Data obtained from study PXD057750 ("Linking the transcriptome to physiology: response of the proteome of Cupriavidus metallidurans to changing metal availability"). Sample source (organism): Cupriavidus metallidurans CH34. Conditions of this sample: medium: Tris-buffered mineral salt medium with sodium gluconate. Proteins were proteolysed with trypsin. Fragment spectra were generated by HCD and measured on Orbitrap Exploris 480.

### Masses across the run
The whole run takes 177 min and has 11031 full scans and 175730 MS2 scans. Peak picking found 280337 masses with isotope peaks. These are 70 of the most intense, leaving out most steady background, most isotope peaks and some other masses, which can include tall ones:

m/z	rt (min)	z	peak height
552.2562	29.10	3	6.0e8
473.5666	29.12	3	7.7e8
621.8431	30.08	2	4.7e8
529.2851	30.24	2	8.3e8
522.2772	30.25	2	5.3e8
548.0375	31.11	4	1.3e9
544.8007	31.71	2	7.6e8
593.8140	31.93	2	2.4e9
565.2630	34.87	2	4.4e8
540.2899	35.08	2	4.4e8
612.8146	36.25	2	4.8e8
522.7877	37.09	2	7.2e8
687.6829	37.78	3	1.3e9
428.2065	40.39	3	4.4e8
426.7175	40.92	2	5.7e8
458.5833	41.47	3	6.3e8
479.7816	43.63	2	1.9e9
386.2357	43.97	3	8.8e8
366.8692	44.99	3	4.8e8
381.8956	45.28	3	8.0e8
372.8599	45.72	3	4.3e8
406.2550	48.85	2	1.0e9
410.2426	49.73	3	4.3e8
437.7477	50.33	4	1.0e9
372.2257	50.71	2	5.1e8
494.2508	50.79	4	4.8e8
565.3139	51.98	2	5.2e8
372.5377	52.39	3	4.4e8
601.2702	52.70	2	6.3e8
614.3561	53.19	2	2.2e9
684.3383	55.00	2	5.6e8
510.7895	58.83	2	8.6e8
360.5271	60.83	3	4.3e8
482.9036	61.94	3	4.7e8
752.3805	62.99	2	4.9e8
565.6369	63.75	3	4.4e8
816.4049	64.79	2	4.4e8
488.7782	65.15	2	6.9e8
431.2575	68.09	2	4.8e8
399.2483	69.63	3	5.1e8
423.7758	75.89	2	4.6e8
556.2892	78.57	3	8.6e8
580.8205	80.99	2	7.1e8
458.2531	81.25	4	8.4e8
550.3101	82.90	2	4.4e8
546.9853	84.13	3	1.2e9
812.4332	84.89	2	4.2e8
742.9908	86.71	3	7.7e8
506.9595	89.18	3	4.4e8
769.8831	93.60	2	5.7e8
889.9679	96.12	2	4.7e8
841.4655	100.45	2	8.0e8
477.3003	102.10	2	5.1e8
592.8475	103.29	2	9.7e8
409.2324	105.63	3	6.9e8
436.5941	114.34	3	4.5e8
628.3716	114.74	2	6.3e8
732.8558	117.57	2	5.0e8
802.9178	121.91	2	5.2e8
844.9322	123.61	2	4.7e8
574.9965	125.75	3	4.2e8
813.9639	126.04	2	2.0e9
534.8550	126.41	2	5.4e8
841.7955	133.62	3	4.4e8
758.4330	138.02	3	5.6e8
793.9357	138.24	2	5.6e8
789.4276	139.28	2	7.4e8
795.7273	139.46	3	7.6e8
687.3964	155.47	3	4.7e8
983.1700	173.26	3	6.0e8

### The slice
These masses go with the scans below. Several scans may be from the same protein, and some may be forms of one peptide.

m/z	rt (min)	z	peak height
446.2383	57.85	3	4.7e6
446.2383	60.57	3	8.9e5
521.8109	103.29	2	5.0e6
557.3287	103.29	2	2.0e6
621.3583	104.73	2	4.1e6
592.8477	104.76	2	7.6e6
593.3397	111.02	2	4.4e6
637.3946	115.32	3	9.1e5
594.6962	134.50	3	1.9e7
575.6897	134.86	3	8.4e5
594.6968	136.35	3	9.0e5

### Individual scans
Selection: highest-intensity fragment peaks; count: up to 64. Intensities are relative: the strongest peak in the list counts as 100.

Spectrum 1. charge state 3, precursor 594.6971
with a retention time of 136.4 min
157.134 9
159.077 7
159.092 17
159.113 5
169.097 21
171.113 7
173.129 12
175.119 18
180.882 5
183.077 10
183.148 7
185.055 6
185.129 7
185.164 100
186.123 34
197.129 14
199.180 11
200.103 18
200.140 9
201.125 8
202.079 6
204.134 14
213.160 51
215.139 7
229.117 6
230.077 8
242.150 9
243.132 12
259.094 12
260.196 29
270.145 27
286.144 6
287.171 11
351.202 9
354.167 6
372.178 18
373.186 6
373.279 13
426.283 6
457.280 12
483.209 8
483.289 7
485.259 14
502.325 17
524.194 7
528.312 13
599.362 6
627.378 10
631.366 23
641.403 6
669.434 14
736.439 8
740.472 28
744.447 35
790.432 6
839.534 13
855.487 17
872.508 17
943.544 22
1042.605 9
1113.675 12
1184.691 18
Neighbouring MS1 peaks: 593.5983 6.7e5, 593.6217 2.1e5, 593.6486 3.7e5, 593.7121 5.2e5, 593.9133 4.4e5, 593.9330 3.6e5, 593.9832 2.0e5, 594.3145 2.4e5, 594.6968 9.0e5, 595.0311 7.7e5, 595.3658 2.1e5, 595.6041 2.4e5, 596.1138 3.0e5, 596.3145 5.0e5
Assignments: 260.196 [y2] | 373.279 [y3] | 502.325 [y4] | 631.366 [y5] | 744.447 [y6] | 872.508 [y7] | 943.544 [y8] | 1042.605 [y9] | 1184.691 [y11] | 213.160 [b2] | 669.434 [b6] | 740.472 [b7] | 839.534 [b8] | 855.487 [y7-NH3] | 185.164 [a2] | 171.113 [int(AV)] | 173.129 [int(VT-CO)] | 200.103 [int(AQ)] | 201.125 [int(VT)] | 215.139 [int(IE-CO)] | 242.150 [int(QI)] | 243.132 [int(IE)] | 259.094 [int(EE)] | 287.171 [int(TK(+57.02))] | 354.167 [int(IEE-H2O)] | 372.178 [int(IEE)] | 457.280 [int(VTK(+57.02)A)] | 485.259 [int(IEEL)]
Rank 1: VLVTK(+57.02)AAVAQIEELLK (more likely than not)
Protein: Large ribosomal subunit protein uL4 (rplD, Q1LI38), if the peptide is right

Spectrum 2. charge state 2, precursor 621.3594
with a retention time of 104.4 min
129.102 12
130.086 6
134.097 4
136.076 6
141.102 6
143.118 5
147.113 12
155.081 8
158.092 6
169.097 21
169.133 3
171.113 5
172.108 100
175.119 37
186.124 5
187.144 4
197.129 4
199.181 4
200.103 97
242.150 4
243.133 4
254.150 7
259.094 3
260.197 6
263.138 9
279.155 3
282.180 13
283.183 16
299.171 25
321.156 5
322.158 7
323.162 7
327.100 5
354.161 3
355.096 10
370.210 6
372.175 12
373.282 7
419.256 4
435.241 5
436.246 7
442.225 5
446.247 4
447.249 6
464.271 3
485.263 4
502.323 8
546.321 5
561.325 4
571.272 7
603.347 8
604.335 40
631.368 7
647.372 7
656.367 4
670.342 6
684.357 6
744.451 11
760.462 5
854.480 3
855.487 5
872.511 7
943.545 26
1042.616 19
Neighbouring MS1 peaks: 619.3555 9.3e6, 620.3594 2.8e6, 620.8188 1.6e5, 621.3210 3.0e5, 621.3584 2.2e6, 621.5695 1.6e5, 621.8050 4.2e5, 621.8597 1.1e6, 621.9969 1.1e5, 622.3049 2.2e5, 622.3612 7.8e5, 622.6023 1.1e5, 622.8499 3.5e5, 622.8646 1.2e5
Assignments: 147.113 [y1] | 260.197 [y2] | 373.282 [y3] | 502.323 [y4] | 631.368 [y5] | 744.451 [y6] | 872.511 [y7] | 943.545 [y8] | 1042.616 [y9] | 200.103 [b2] | 299.171 [b3] | 370.210 [b4] | 129.102 [y1-H2O] | 130.086 [y1-NH3] | 855.487 [y7-NH3] | 172.108 [a2] | 143.118 [int(AV-CO)] | 171.113 [int(AV)] | 242.150 [int(QI)] | 243.133 [int(IE)] | 259.094 [int(EE)] | 372.175 [int(IEE)] | 485.263 [int(IEEL)]
Rank 1: (+57.02)-AAVAQIEELLK (more likely than not)
Protein: Large ribosomal subunit protein uL4 (rplD, Q1LI38), if the peptide is right

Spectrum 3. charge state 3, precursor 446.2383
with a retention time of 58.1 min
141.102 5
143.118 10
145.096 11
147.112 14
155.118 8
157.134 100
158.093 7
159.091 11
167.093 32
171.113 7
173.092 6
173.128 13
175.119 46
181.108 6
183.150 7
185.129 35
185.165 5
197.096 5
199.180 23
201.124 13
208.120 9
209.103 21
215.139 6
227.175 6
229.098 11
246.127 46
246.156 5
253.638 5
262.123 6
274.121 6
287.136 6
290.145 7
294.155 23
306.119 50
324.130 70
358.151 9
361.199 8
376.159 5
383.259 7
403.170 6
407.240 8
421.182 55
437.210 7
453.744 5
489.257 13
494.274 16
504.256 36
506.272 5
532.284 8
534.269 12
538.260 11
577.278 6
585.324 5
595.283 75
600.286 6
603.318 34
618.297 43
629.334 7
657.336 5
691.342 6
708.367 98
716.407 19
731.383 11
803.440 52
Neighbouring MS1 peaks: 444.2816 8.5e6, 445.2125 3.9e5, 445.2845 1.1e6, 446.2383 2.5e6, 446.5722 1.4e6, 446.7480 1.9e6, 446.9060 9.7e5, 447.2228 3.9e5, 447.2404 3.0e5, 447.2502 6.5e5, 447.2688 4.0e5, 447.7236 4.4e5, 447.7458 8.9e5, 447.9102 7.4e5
Assignments: 147.112 [y1] | 504.256 [y3] | 603.318 [y4] | 716.407 [y5] | 803.440 [y6] | 209.103 [b2] | 324.130 [b3] | 421.182 [b4] | 534.269 [b5] | 306.119 [b3-H2O] | 403.170 [b4-H2O] | 181.108 [a2] | 506.272 [a5] | 407.240 [int(LVH(+57.02))] | 494.274 [int(SLVH(+57.02))]
Rank 1: HADPLSLVH(+57.02)YK (more likely than not)
Protein: Large ribosomal subunit protein uL4 (rplD, Q1LI38), if the peptide is right

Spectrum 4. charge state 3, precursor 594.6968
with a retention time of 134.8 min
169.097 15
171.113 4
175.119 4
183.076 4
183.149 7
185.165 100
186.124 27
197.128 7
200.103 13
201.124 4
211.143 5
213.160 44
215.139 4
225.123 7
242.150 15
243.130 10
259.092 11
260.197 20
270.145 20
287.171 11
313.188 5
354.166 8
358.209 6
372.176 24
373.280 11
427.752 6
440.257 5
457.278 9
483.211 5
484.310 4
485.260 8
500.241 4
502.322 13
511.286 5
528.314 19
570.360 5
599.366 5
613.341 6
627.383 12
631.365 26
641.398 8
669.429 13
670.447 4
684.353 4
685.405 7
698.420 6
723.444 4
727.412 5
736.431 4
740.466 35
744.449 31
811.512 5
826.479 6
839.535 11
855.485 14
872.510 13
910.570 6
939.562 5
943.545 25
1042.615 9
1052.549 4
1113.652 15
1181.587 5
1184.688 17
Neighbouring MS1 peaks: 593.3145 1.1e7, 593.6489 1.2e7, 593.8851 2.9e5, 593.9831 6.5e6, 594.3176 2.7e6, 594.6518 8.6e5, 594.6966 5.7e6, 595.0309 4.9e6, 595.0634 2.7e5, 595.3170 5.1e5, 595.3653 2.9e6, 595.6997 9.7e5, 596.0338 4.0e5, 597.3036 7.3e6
Assignments: 260.197 [y2] | 373.280 [y3] | 502.322 [y4] | 631.365 [y5] | 744.449 [y6] | 872.510 [y7] | 943.545 [y8] | 1042.615 [y9] | 1113.652 [y10] | 1184.688 [y11] | 685.405 [y12++] | 213.160 [b2] | 669.429 [b6] | 740.466 [b7] | 839.535 [b8] | 910.570 [b9] | 484.310 [y4-H2O] | 855.485 [y7-NH3] | 427.752 [y7-H2O++] | 723.444 [b7-NH3] | 185.165 [a2] | 171.113 [int(AV)] | 200.103 [int(AQ)] | 201.124 [int(VT)] | 242.150 [int(QI)] | 259.092 [int(EE)] | 287.171 [int(TK(+57.02))] | 313.188 [int(AQI)] | 354.166 [int(IEE-H2O)] | 358.209 [int(TK(+57.02)A)] | 372.176 [int(IEE)] | 457.278 [int(VTK(+57.02)A)] | 485.260 [int(IEEL)]
Rank 1: VLVTK(+57.02)AAVAQIEELLK (highly likely)
Protein: Large ribosomal subunit protein uL4 (rplD, Q1LI38)

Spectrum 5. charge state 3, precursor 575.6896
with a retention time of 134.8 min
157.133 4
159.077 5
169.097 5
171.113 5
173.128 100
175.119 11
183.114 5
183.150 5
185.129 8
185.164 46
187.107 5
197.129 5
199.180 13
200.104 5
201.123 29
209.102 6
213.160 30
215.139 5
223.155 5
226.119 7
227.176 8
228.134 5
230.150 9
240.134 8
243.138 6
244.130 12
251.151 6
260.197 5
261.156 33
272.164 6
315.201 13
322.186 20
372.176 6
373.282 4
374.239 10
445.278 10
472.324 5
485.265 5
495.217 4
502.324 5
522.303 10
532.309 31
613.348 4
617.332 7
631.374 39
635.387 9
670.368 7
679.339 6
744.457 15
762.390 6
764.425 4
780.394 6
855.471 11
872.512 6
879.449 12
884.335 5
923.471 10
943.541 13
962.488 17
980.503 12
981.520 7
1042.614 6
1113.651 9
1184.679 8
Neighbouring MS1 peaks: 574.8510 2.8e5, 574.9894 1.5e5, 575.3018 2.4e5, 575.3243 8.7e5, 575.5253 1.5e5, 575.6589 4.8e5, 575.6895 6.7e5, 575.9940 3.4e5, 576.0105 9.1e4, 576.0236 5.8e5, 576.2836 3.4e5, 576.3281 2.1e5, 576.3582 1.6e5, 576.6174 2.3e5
Relative to scan 4, the neutral mass is about 57.02 Da lighter. Recurring here: that scan's y4, y5, y6, y7, y8, y9, y10 and y11.
Assignments: 260.197 [y2] | 373.282 [y3] | 502.324 [y4] | 631.374 [y5] | 744.457 [y6] | 872.512 [y7] | 943.541 [y8] | 1042.614 [y9] | 1113.651 [y10] | 1184.679 [y11] | 213.160 [b2] | 613.348 [y5-H2O] | 855.471 [y7-NH3] | 185.164 [a2] | 372.176 [int(IEE)]
Rank 1: VLVTKAAVAQIEELLK (almost certain)
Protein: Large ribosomal subunit protein uL4 (rplD, Q1LI38)
Probably mixed in: TVLAHLENTIVSALNK, charge 3, m/z 575.00; its peaks: 201.123 [b2] | 261.156 [y2] | 374.239 [y3] | 445.278 [y4] | 522.303 [b5] | 532.309 [y5] | 635.387 [b6] | 764.425 [b7]

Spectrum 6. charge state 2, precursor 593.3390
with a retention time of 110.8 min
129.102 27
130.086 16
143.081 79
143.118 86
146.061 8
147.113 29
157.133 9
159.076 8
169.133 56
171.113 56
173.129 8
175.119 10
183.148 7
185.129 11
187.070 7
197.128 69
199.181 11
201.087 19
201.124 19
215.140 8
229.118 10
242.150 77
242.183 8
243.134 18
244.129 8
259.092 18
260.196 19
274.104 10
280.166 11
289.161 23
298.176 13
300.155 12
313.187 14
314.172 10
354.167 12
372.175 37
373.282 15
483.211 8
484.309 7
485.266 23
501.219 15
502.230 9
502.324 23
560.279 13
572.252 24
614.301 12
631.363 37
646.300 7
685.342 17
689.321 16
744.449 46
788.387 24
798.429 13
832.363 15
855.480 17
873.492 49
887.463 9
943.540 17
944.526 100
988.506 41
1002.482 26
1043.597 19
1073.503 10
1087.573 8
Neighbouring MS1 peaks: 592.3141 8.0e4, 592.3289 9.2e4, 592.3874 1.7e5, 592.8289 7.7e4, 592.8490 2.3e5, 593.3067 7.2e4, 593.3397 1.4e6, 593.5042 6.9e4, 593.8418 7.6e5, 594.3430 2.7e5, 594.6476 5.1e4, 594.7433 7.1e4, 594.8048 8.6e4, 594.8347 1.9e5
Relative to scan 5, this peptide measures about 539.38 Da lighter. The peaks in common include that scan's y2, y3, y4, y5 and y6.
Assignments: 147.113 [y1] | 260.196 [y2] | 373.282 [y3] | 502.324 [y4] | 631.363 [y5] | 744.449 [y6] | 873.492 [y7] | 944.526 [y8] | 1043.597 [y9] | 143.081 [b2] | 242.150 [b3] | 313.187 [b4] | 129.102 [y1-H2O] | 130.086 [y1-NH3] | 484.309 [y4-H2O] | 855.480 [y7-H2O] | 300.155 [int(VAQ(+0.98))] | 314.172 [int(AQ(+0.98)I)] | 354.167 [int(Q(+0.98)IE-H2O)] | 372.175 [int(Q(+0.98)IE)] | 501.219 [int(Q(+0.98)IEE)]
Rank 1: AAVAQ(+0.98)IEELLK (almost certain)
Protein: Large ribosomal subunit protein uL4 (rplD, Q1LI38)

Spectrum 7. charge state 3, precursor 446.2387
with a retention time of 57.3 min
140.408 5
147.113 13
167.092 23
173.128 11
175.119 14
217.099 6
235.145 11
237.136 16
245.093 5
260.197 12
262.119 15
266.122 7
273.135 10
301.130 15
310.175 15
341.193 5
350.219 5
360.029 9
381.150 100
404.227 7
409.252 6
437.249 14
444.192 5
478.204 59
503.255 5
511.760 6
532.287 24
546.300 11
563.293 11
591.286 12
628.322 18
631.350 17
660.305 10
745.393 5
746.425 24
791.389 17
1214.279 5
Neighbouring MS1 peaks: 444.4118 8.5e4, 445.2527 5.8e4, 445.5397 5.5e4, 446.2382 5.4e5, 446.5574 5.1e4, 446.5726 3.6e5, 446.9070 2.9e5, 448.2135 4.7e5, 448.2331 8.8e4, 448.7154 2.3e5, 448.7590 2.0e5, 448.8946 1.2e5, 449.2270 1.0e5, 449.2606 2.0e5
Assignments: 147.113 [y1] | 310.175 [y2] | 546.300 [y4] | 746.425 [y6] | 266.122 [b2] | 381.150 [b3] | 478.204 [b4] | 591.286 [b5] | 791.389 [b7] | 563.293 [y10-NH3++] | 660.305 [b6-H2O] | 167.092 [a1] | 237.136 [int(VH)] | 273.135 [int(HY-CO)] | 301.130 [int(HY)] | 350.219 [int(LVH)] | 437.249 [int(SLVH)]
Rank 1: (+57.02)-HADPLSLVHYK (about even); or H(+57.02)ADPLSLVHYK (less likely)
Too few site-determining ions to place the modification firmly.
Protein: Large ribosomal subunit protein uL4 (rplD, Q1LI38), if the peptide is right

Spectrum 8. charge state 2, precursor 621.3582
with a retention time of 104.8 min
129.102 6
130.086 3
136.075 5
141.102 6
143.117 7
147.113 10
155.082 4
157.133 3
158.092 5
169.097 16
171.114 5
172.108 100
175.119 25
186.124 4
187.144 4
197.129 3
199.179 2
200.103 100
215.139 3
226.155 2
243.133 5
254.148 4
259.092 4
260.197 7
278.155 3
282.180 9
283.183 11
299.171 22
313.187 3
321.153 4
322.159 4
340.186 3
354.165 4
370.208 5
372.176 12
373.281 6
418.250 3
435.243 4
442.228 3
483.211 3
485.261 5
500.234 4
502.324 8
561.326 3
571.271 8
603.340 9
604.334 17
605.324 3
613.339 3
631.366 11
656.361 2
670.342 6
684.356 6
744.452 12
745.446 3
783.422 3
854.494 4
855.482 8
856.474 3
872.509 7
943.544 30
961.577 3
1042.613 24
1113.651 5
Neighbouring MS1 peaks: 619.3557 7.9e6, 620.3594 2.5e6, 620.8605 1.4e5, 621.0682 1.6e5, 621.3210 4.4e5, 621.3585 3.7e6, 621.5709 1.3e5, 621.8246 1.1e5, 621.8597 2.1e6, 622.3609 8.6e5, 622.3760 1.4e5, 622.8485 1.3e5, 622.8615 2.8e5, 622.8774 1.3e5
Relative to scan 6, the neutral mass is about 56.04 Da heavier. The peaks in common include scan 6's y1, y2, y3, y4, y5 and y6.
Assignments: 147.113 [y1] | 260.197 [y2] | 373.281 [y3] | 502.324 [y4] | 631.366 [y5] | 744.452 [y6] | 872.509 [y7] | 943.544 [y8] | 1042.613 [y9] | 1113.651 [y10] | 200.103 [b2] | 299.171 [b3] | 370.208 [b4] | 129.102 [y1-H2O] | 130.086 [y1-NH3] | 854.494 [y7-H2O] | 855.482 [y7-NH3] | 172.108 [a2] | 143.117 [int(AV-CO)] | 171.114 [int(AV)] | 215.139 [int(IE-CO)] | 243.133 [int(IE)] | 259.092 [int(EE)] | 313.187 [int(AQI)] | 354.165 [int(IEE-H2O)] | 372.176 [int(IEE)] | 442.228 [int(AQIE)] | 485.261 [int(IEEL)] | 500.234 [int(QIEE)]
Rank 1: (+57.02)-AAVAQIEELLK (highly likely)
Protein: Large ribosomal subunit protein uL4 (rplD, Q1LI38)

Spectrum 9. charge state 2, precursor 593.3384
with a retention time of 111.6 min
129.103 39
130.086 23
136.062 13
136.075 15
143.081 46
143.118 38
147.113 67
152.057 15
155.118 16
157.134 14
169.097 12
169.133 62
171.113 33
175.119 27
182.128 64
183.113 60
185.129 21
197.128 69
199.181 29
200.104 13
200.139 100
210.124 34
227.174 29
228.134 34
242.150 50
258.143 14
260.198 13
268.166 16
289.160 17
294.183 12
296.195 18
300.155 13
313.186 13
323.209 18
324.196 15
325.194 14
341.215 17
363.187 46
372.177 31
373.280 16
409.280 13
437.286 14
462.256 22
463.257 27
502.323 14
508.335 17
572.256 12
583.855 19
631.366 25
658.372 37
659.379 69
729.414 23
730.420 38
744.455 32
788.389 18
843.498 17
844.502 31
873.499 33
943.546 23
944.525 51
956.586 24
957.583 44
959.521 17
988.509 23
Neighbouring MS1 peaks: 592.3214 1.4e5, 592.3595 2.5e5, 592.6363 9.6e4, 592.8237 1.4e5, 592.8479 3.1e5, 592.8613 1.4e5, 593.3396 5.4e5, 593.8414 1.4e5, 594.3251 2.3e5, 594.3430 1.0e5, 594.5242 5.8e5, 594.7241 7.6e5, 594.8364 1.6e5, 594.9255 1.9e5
Same precursor as scan 6. Shared peaks include scan 6's y1, y2, y3, y4, y5, y6, y7 and y8.
Assignments: 147.113 [y1] | 260.198 [y2] | 373.280 [y3] | 502.323 [y4] | 631.366 [y5] | 744.455 [y6] | 873.499 [y7] | 944.525 [y8] | 143.081 [b2] | 242.150 [b3] | 313.186 [b4] | 129.103 [y1-H2O] | 130.086 [y1-NH3] | 300.155 [int(VAQ(+0.98))] | 372.177 [int(Q(+0.98)IE)]
Rank 1: AAVAQ(+0.98)IEELLK (almost certain)
Protein: Large ribosomal subunit protein uL4 (rplD, Q1LI38)

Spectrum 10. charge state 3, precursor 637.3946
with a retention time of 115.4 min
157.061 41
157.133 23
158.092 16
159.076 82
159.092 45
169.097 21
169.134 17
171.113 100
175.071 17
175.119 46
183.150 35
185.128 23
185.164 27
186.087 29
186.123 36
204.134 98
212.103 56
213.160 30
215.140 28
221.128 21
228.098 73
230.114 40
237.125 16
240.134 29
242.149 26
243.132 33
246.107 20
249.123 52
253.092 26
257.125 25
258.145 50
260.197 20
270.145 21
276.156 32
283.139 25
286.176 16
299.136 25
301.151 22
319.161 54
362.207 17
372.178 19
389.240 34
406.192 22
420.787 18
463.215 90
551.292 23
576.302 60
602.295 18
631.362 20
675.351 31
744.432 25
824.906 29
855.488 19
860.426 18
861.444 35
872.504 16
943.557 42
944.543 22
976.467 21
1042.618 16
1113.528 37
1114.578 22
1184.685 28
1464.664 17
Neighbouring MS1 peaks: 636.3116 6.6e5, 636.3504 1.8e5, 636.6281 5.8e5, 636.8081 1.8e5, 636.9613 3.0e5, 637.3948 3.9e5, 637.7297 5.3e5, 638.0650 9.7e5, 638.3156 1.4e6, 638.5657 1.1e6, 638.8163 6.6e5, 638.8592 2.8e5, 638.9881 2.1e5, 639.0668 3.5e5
Assignments: 260.197 [y2] | 631.362 [y5] | 872.504 [y7] | 943.557 [y8] | 1042.618 [y9] | 1184.685 [y11] | 855.488 [y7-NH3]
Rank 1: K(+57.02)VLVTKAAVAQIEELLK (about even)
Protein: Large ribosomal subunit protein uL4 (rplD, Q1LI38), if the peptide is right

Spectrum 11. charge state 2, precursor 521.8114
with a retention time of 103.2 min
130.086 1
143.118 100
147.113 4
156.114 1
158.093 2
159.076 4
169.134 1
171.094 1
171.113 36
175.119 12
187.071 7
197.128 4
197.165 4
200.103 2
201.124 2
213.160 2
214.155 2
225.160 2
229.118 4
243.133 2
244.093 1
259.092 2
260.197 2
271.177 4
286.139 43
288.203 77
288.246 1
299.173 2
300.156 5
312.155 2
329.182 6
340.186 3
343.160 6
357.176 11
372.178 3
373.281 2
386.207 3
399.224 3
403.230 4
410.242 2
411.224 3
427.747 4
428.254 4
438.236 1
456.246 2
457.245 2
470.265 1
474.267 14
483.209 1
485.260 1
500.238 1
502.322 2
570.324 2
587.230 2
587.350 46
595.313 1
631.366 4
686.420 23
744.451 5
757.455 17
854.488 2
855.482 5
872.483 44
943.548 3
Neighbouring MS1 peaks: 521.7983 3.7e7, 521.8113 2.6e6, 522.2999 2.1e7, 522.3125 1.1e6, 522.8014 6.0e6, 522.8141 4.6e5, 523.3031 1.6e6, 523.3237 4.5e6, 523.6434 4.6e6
Against scan 8, this peptide measures about 199.09 Da lighter. Recurring here: that scan's y1, y2, y3, y4, y5, y6 and y8. Shifted by that mass: that scan's b4 to 171.113 (b2 here).
Assignments: 147.113 [y1] | 260.197 [y2] | 373.281 [y3] | 502.322 [y4] | 631.366 [y5] | 744.451 [y6] | 943.548 [y8] | 171.113 [b2] | 299.173 [b3] | 130.086 [y1-NH3] | 855.482 [y7-NH3] | 143.118 [a2] | 271.177 [a3] | 372.178 [int(IEE)] | 485.260 [int(IEEL)] | 500.238 [int(QIEE)]
Rank 1: VAQIEELLK (almost certain)
Protein: Large ribosomal subunit protein uL4 (rplD, Q1LI38)

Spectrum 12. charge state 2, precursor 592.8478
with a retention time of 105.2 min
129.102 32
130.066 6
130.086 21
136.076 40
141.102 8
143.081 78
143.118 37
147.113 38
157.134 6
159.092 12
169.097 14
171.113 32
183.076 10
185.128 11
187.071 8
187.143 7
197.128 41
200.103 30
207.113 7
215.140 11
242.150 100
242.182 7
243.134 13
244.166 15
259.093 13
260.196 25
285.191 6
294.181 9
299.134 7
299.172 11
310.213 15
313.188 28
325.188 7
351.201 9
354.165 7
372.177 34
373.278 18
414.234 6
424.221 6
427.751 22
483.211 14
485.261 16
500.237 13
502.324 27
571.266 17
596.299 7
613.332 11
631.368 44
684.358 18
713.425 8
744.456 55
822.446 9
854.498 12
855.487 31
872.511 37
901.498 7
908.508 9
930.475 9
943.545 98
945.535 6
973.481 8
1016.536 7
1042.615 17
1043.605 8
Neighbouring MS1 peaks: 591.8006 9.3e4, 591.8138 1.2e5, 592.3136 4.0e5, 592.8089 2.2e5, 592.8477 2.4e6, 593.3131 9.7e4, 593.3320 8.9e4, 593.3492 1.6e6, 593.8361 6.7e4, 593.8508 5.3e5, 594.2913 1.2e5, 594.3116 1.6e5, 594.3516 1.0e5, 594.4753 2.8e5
Relative to scan 8, the neutral mass is about 57.02 Da lighter. Recurring here: scan 8's y2, y3, y4, y5, y6, y7, y8 and y9. Shifted by that mass: scan 8's b2 to 143.081, b3 to 242.150, b4 to 313.188.
Assignments: 147.113 [y1] | 260.196 [y2] | 373.278 [y3] | 502.324 [y4] | 631.368 [y5] | 744.456 [y6] | 872.511 [y7] | 943.545 [y8] | 1042.615 [y9] | 143.081 [b2] | 242.150 [b3] | 313.188 [b4] | 129.102 [y1-H2O] | 130.086 [y1-NH3] | 854.498 [y7-H2O] | 855.487 [y7-NH3] | 427.751 [y7-H2O++] | 424.221 [b5-NH3] | 285.191 [a4] | 143.118 [int(AV-CO)] | 171.113 [int(AV)] | 200.103 [int(AQ)] | 215.140 [int(IE-CO)] | 243.134 [int(IE)] | 259.093 [int(EE)] | 299.172 [int(VAQ)] | 354.165 [int(IEE-H2O)] | 372.177 [int(IEE)] | 485.261 [int(IEEL)] | 500.237 [int(QIEE)]
Rank 1: AAVAQIEELLK (almost certain)
Protein: Large ribosomal subunit protein uL4 (rplD, Q1LI38)

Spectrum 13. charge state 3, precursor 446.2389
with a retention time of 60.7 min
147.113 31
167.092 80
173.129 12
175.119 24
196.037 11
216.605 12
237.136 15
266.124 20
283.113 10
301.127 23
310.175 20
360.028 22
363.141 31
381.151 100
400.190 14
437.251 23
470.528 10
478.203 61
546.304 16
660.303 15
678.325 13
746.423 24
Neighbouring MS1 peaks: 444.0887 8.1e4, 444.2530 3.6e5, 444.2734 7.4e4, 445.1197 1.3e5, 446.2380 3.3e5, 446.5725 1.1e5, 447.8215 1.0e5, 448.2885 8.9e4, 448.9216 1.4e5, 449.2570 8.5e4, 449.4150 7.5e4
Assignments: 147.113 [y1] | 310.175 [y2] | 546.304 [y4] | 746.423 [y6] | 266.124 [b2] | 381.151 [b3] | 478.203 [b4] | 678.325 [b6] | 363.141 [b3-H2O] | 660.303 [b6-H2O] | 167.092 [a1] | 237.136 [int(VH)] | 301.127 [int(HY)] | 437.251 [int(SLVH)]
Rank 1: H(+57.02)ADPLSLVHYK (about even); or (+57.02)-HADPLSLVHYK (less likely)
Too few site-determining ions to place the modification firmly.
Protein: Large ribosomal subunit protein uL4 (rplD, Q1LI38), if the peptide is right

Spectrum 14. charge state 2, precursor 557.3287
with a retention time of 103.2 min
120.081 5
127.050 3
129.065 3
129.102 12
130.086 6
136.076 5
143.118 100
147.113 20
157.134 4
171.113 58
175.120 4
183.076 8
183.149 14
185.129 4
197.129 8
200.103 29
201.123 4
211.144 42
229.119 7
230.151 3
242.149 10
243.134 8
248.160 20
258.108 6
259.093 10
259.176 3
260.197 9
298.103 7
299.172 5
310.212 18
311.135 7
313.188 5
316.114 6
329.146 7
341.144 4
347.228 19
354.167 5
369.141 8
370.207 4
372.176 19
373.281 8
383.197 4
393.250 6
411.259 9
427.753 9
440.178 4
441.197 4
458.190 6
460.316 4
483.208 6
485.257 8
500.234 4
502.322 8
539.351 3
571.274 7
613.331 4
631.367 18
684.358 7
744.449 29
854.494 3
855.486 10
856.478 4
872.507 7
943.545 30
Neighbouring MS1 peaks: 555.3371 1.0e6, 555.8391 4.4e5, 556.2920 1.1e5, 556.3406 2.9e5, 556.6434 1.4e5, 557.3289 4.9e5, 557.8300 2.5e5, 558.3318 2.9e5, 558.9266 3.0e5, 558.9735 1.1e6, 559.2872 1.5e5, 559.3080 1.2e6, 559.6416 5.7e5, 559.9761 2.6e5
Compared with scan 11, this peptide measures about 71.03 Da heavier. The two peak together, so the shorter may have broken off the longer in the ion source. Shared peaks include that scan's y1, y2, y3, y4, y5, y6 and y8. Moved by the same mass: that scan's b2 to 242.149 (b3 here), b3 to 370.207 (b4 here).
Assignments: 147.113 [y1] | 260.197 [y2] | 373.281 [y3] | 502.322 [y4] | 631.367 [y5] | 744.449 [y6] | 872.507 [y7] | 943.545 [y8] | 171.113 [b2] | 242.149 [b3] | 370.207 [b4] | 129.102 [y1-H2O] | 130.086 [y1-NH3] | 854.494 [y7-H2O] | 855.486 [y7-NH3] | 427.753 [y7-H2O++] | 143.118 [a2] | 200.103 [int(AQ)] | 243.134 [int(IE)] | 259.093 [int(EE)] | 299.172 [int(VAQ)] | 313.188 [int(AQI)] | 354.167 [int(IEE-H2O)] | 372.176 [int(IEE)] | 485.257 [int(IEEL)] | 500.234 [int(QIEE)]
Rank 1: AVAQIEELLK (almost certain)
Protein: Large ribosomal subunit protein uL4 (rplD, Q1LI38)

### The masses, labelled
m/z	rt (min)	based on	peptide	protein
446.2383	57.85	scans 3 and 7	HADPLSLVH(+57.02)YK (uncertain)	rplD, if the peptide is right
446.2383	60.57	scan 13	H(+57.02)ADPLSLVHYK (only a guess)	rplD, if the peptide is right
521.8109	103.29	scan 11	VAQIEELLK	rplD
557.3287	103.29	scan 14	AVAQIEELLK	rplD
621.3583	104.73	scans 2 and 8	(+57.02)-AAVAQIEELLK	rplD
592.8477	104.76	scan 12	AAVAQIEELLK	rplD
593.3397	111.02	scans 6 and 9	AAVAQ(+0.98)IEELLK	rplD
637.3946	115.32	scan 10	K(+57.02)VLVTKAAVAQIEELLK (only a guess)	rplD, if the peptide is right
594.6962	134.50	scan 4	VLVTK(+57.02)AAVAQIEELLK	rplD
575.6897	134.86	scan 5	VLVTKAAVAQIEELLK	rplD
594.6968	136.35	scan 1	VLVTK(+57.02)AAVAQIEELLK (uncertain)	rplD, if the peptide is right

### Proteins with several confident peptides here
- Scans 4, 5, 6, 8, 9, 11, 12 and 14: 4 peptides of Large ribosomal subunit protein uL4 (rplD, Q1LI38). These scans cover residues 191-206 of its 206 residues. Scans 1, 2, 3, 7, 10 and 13 may belong here too.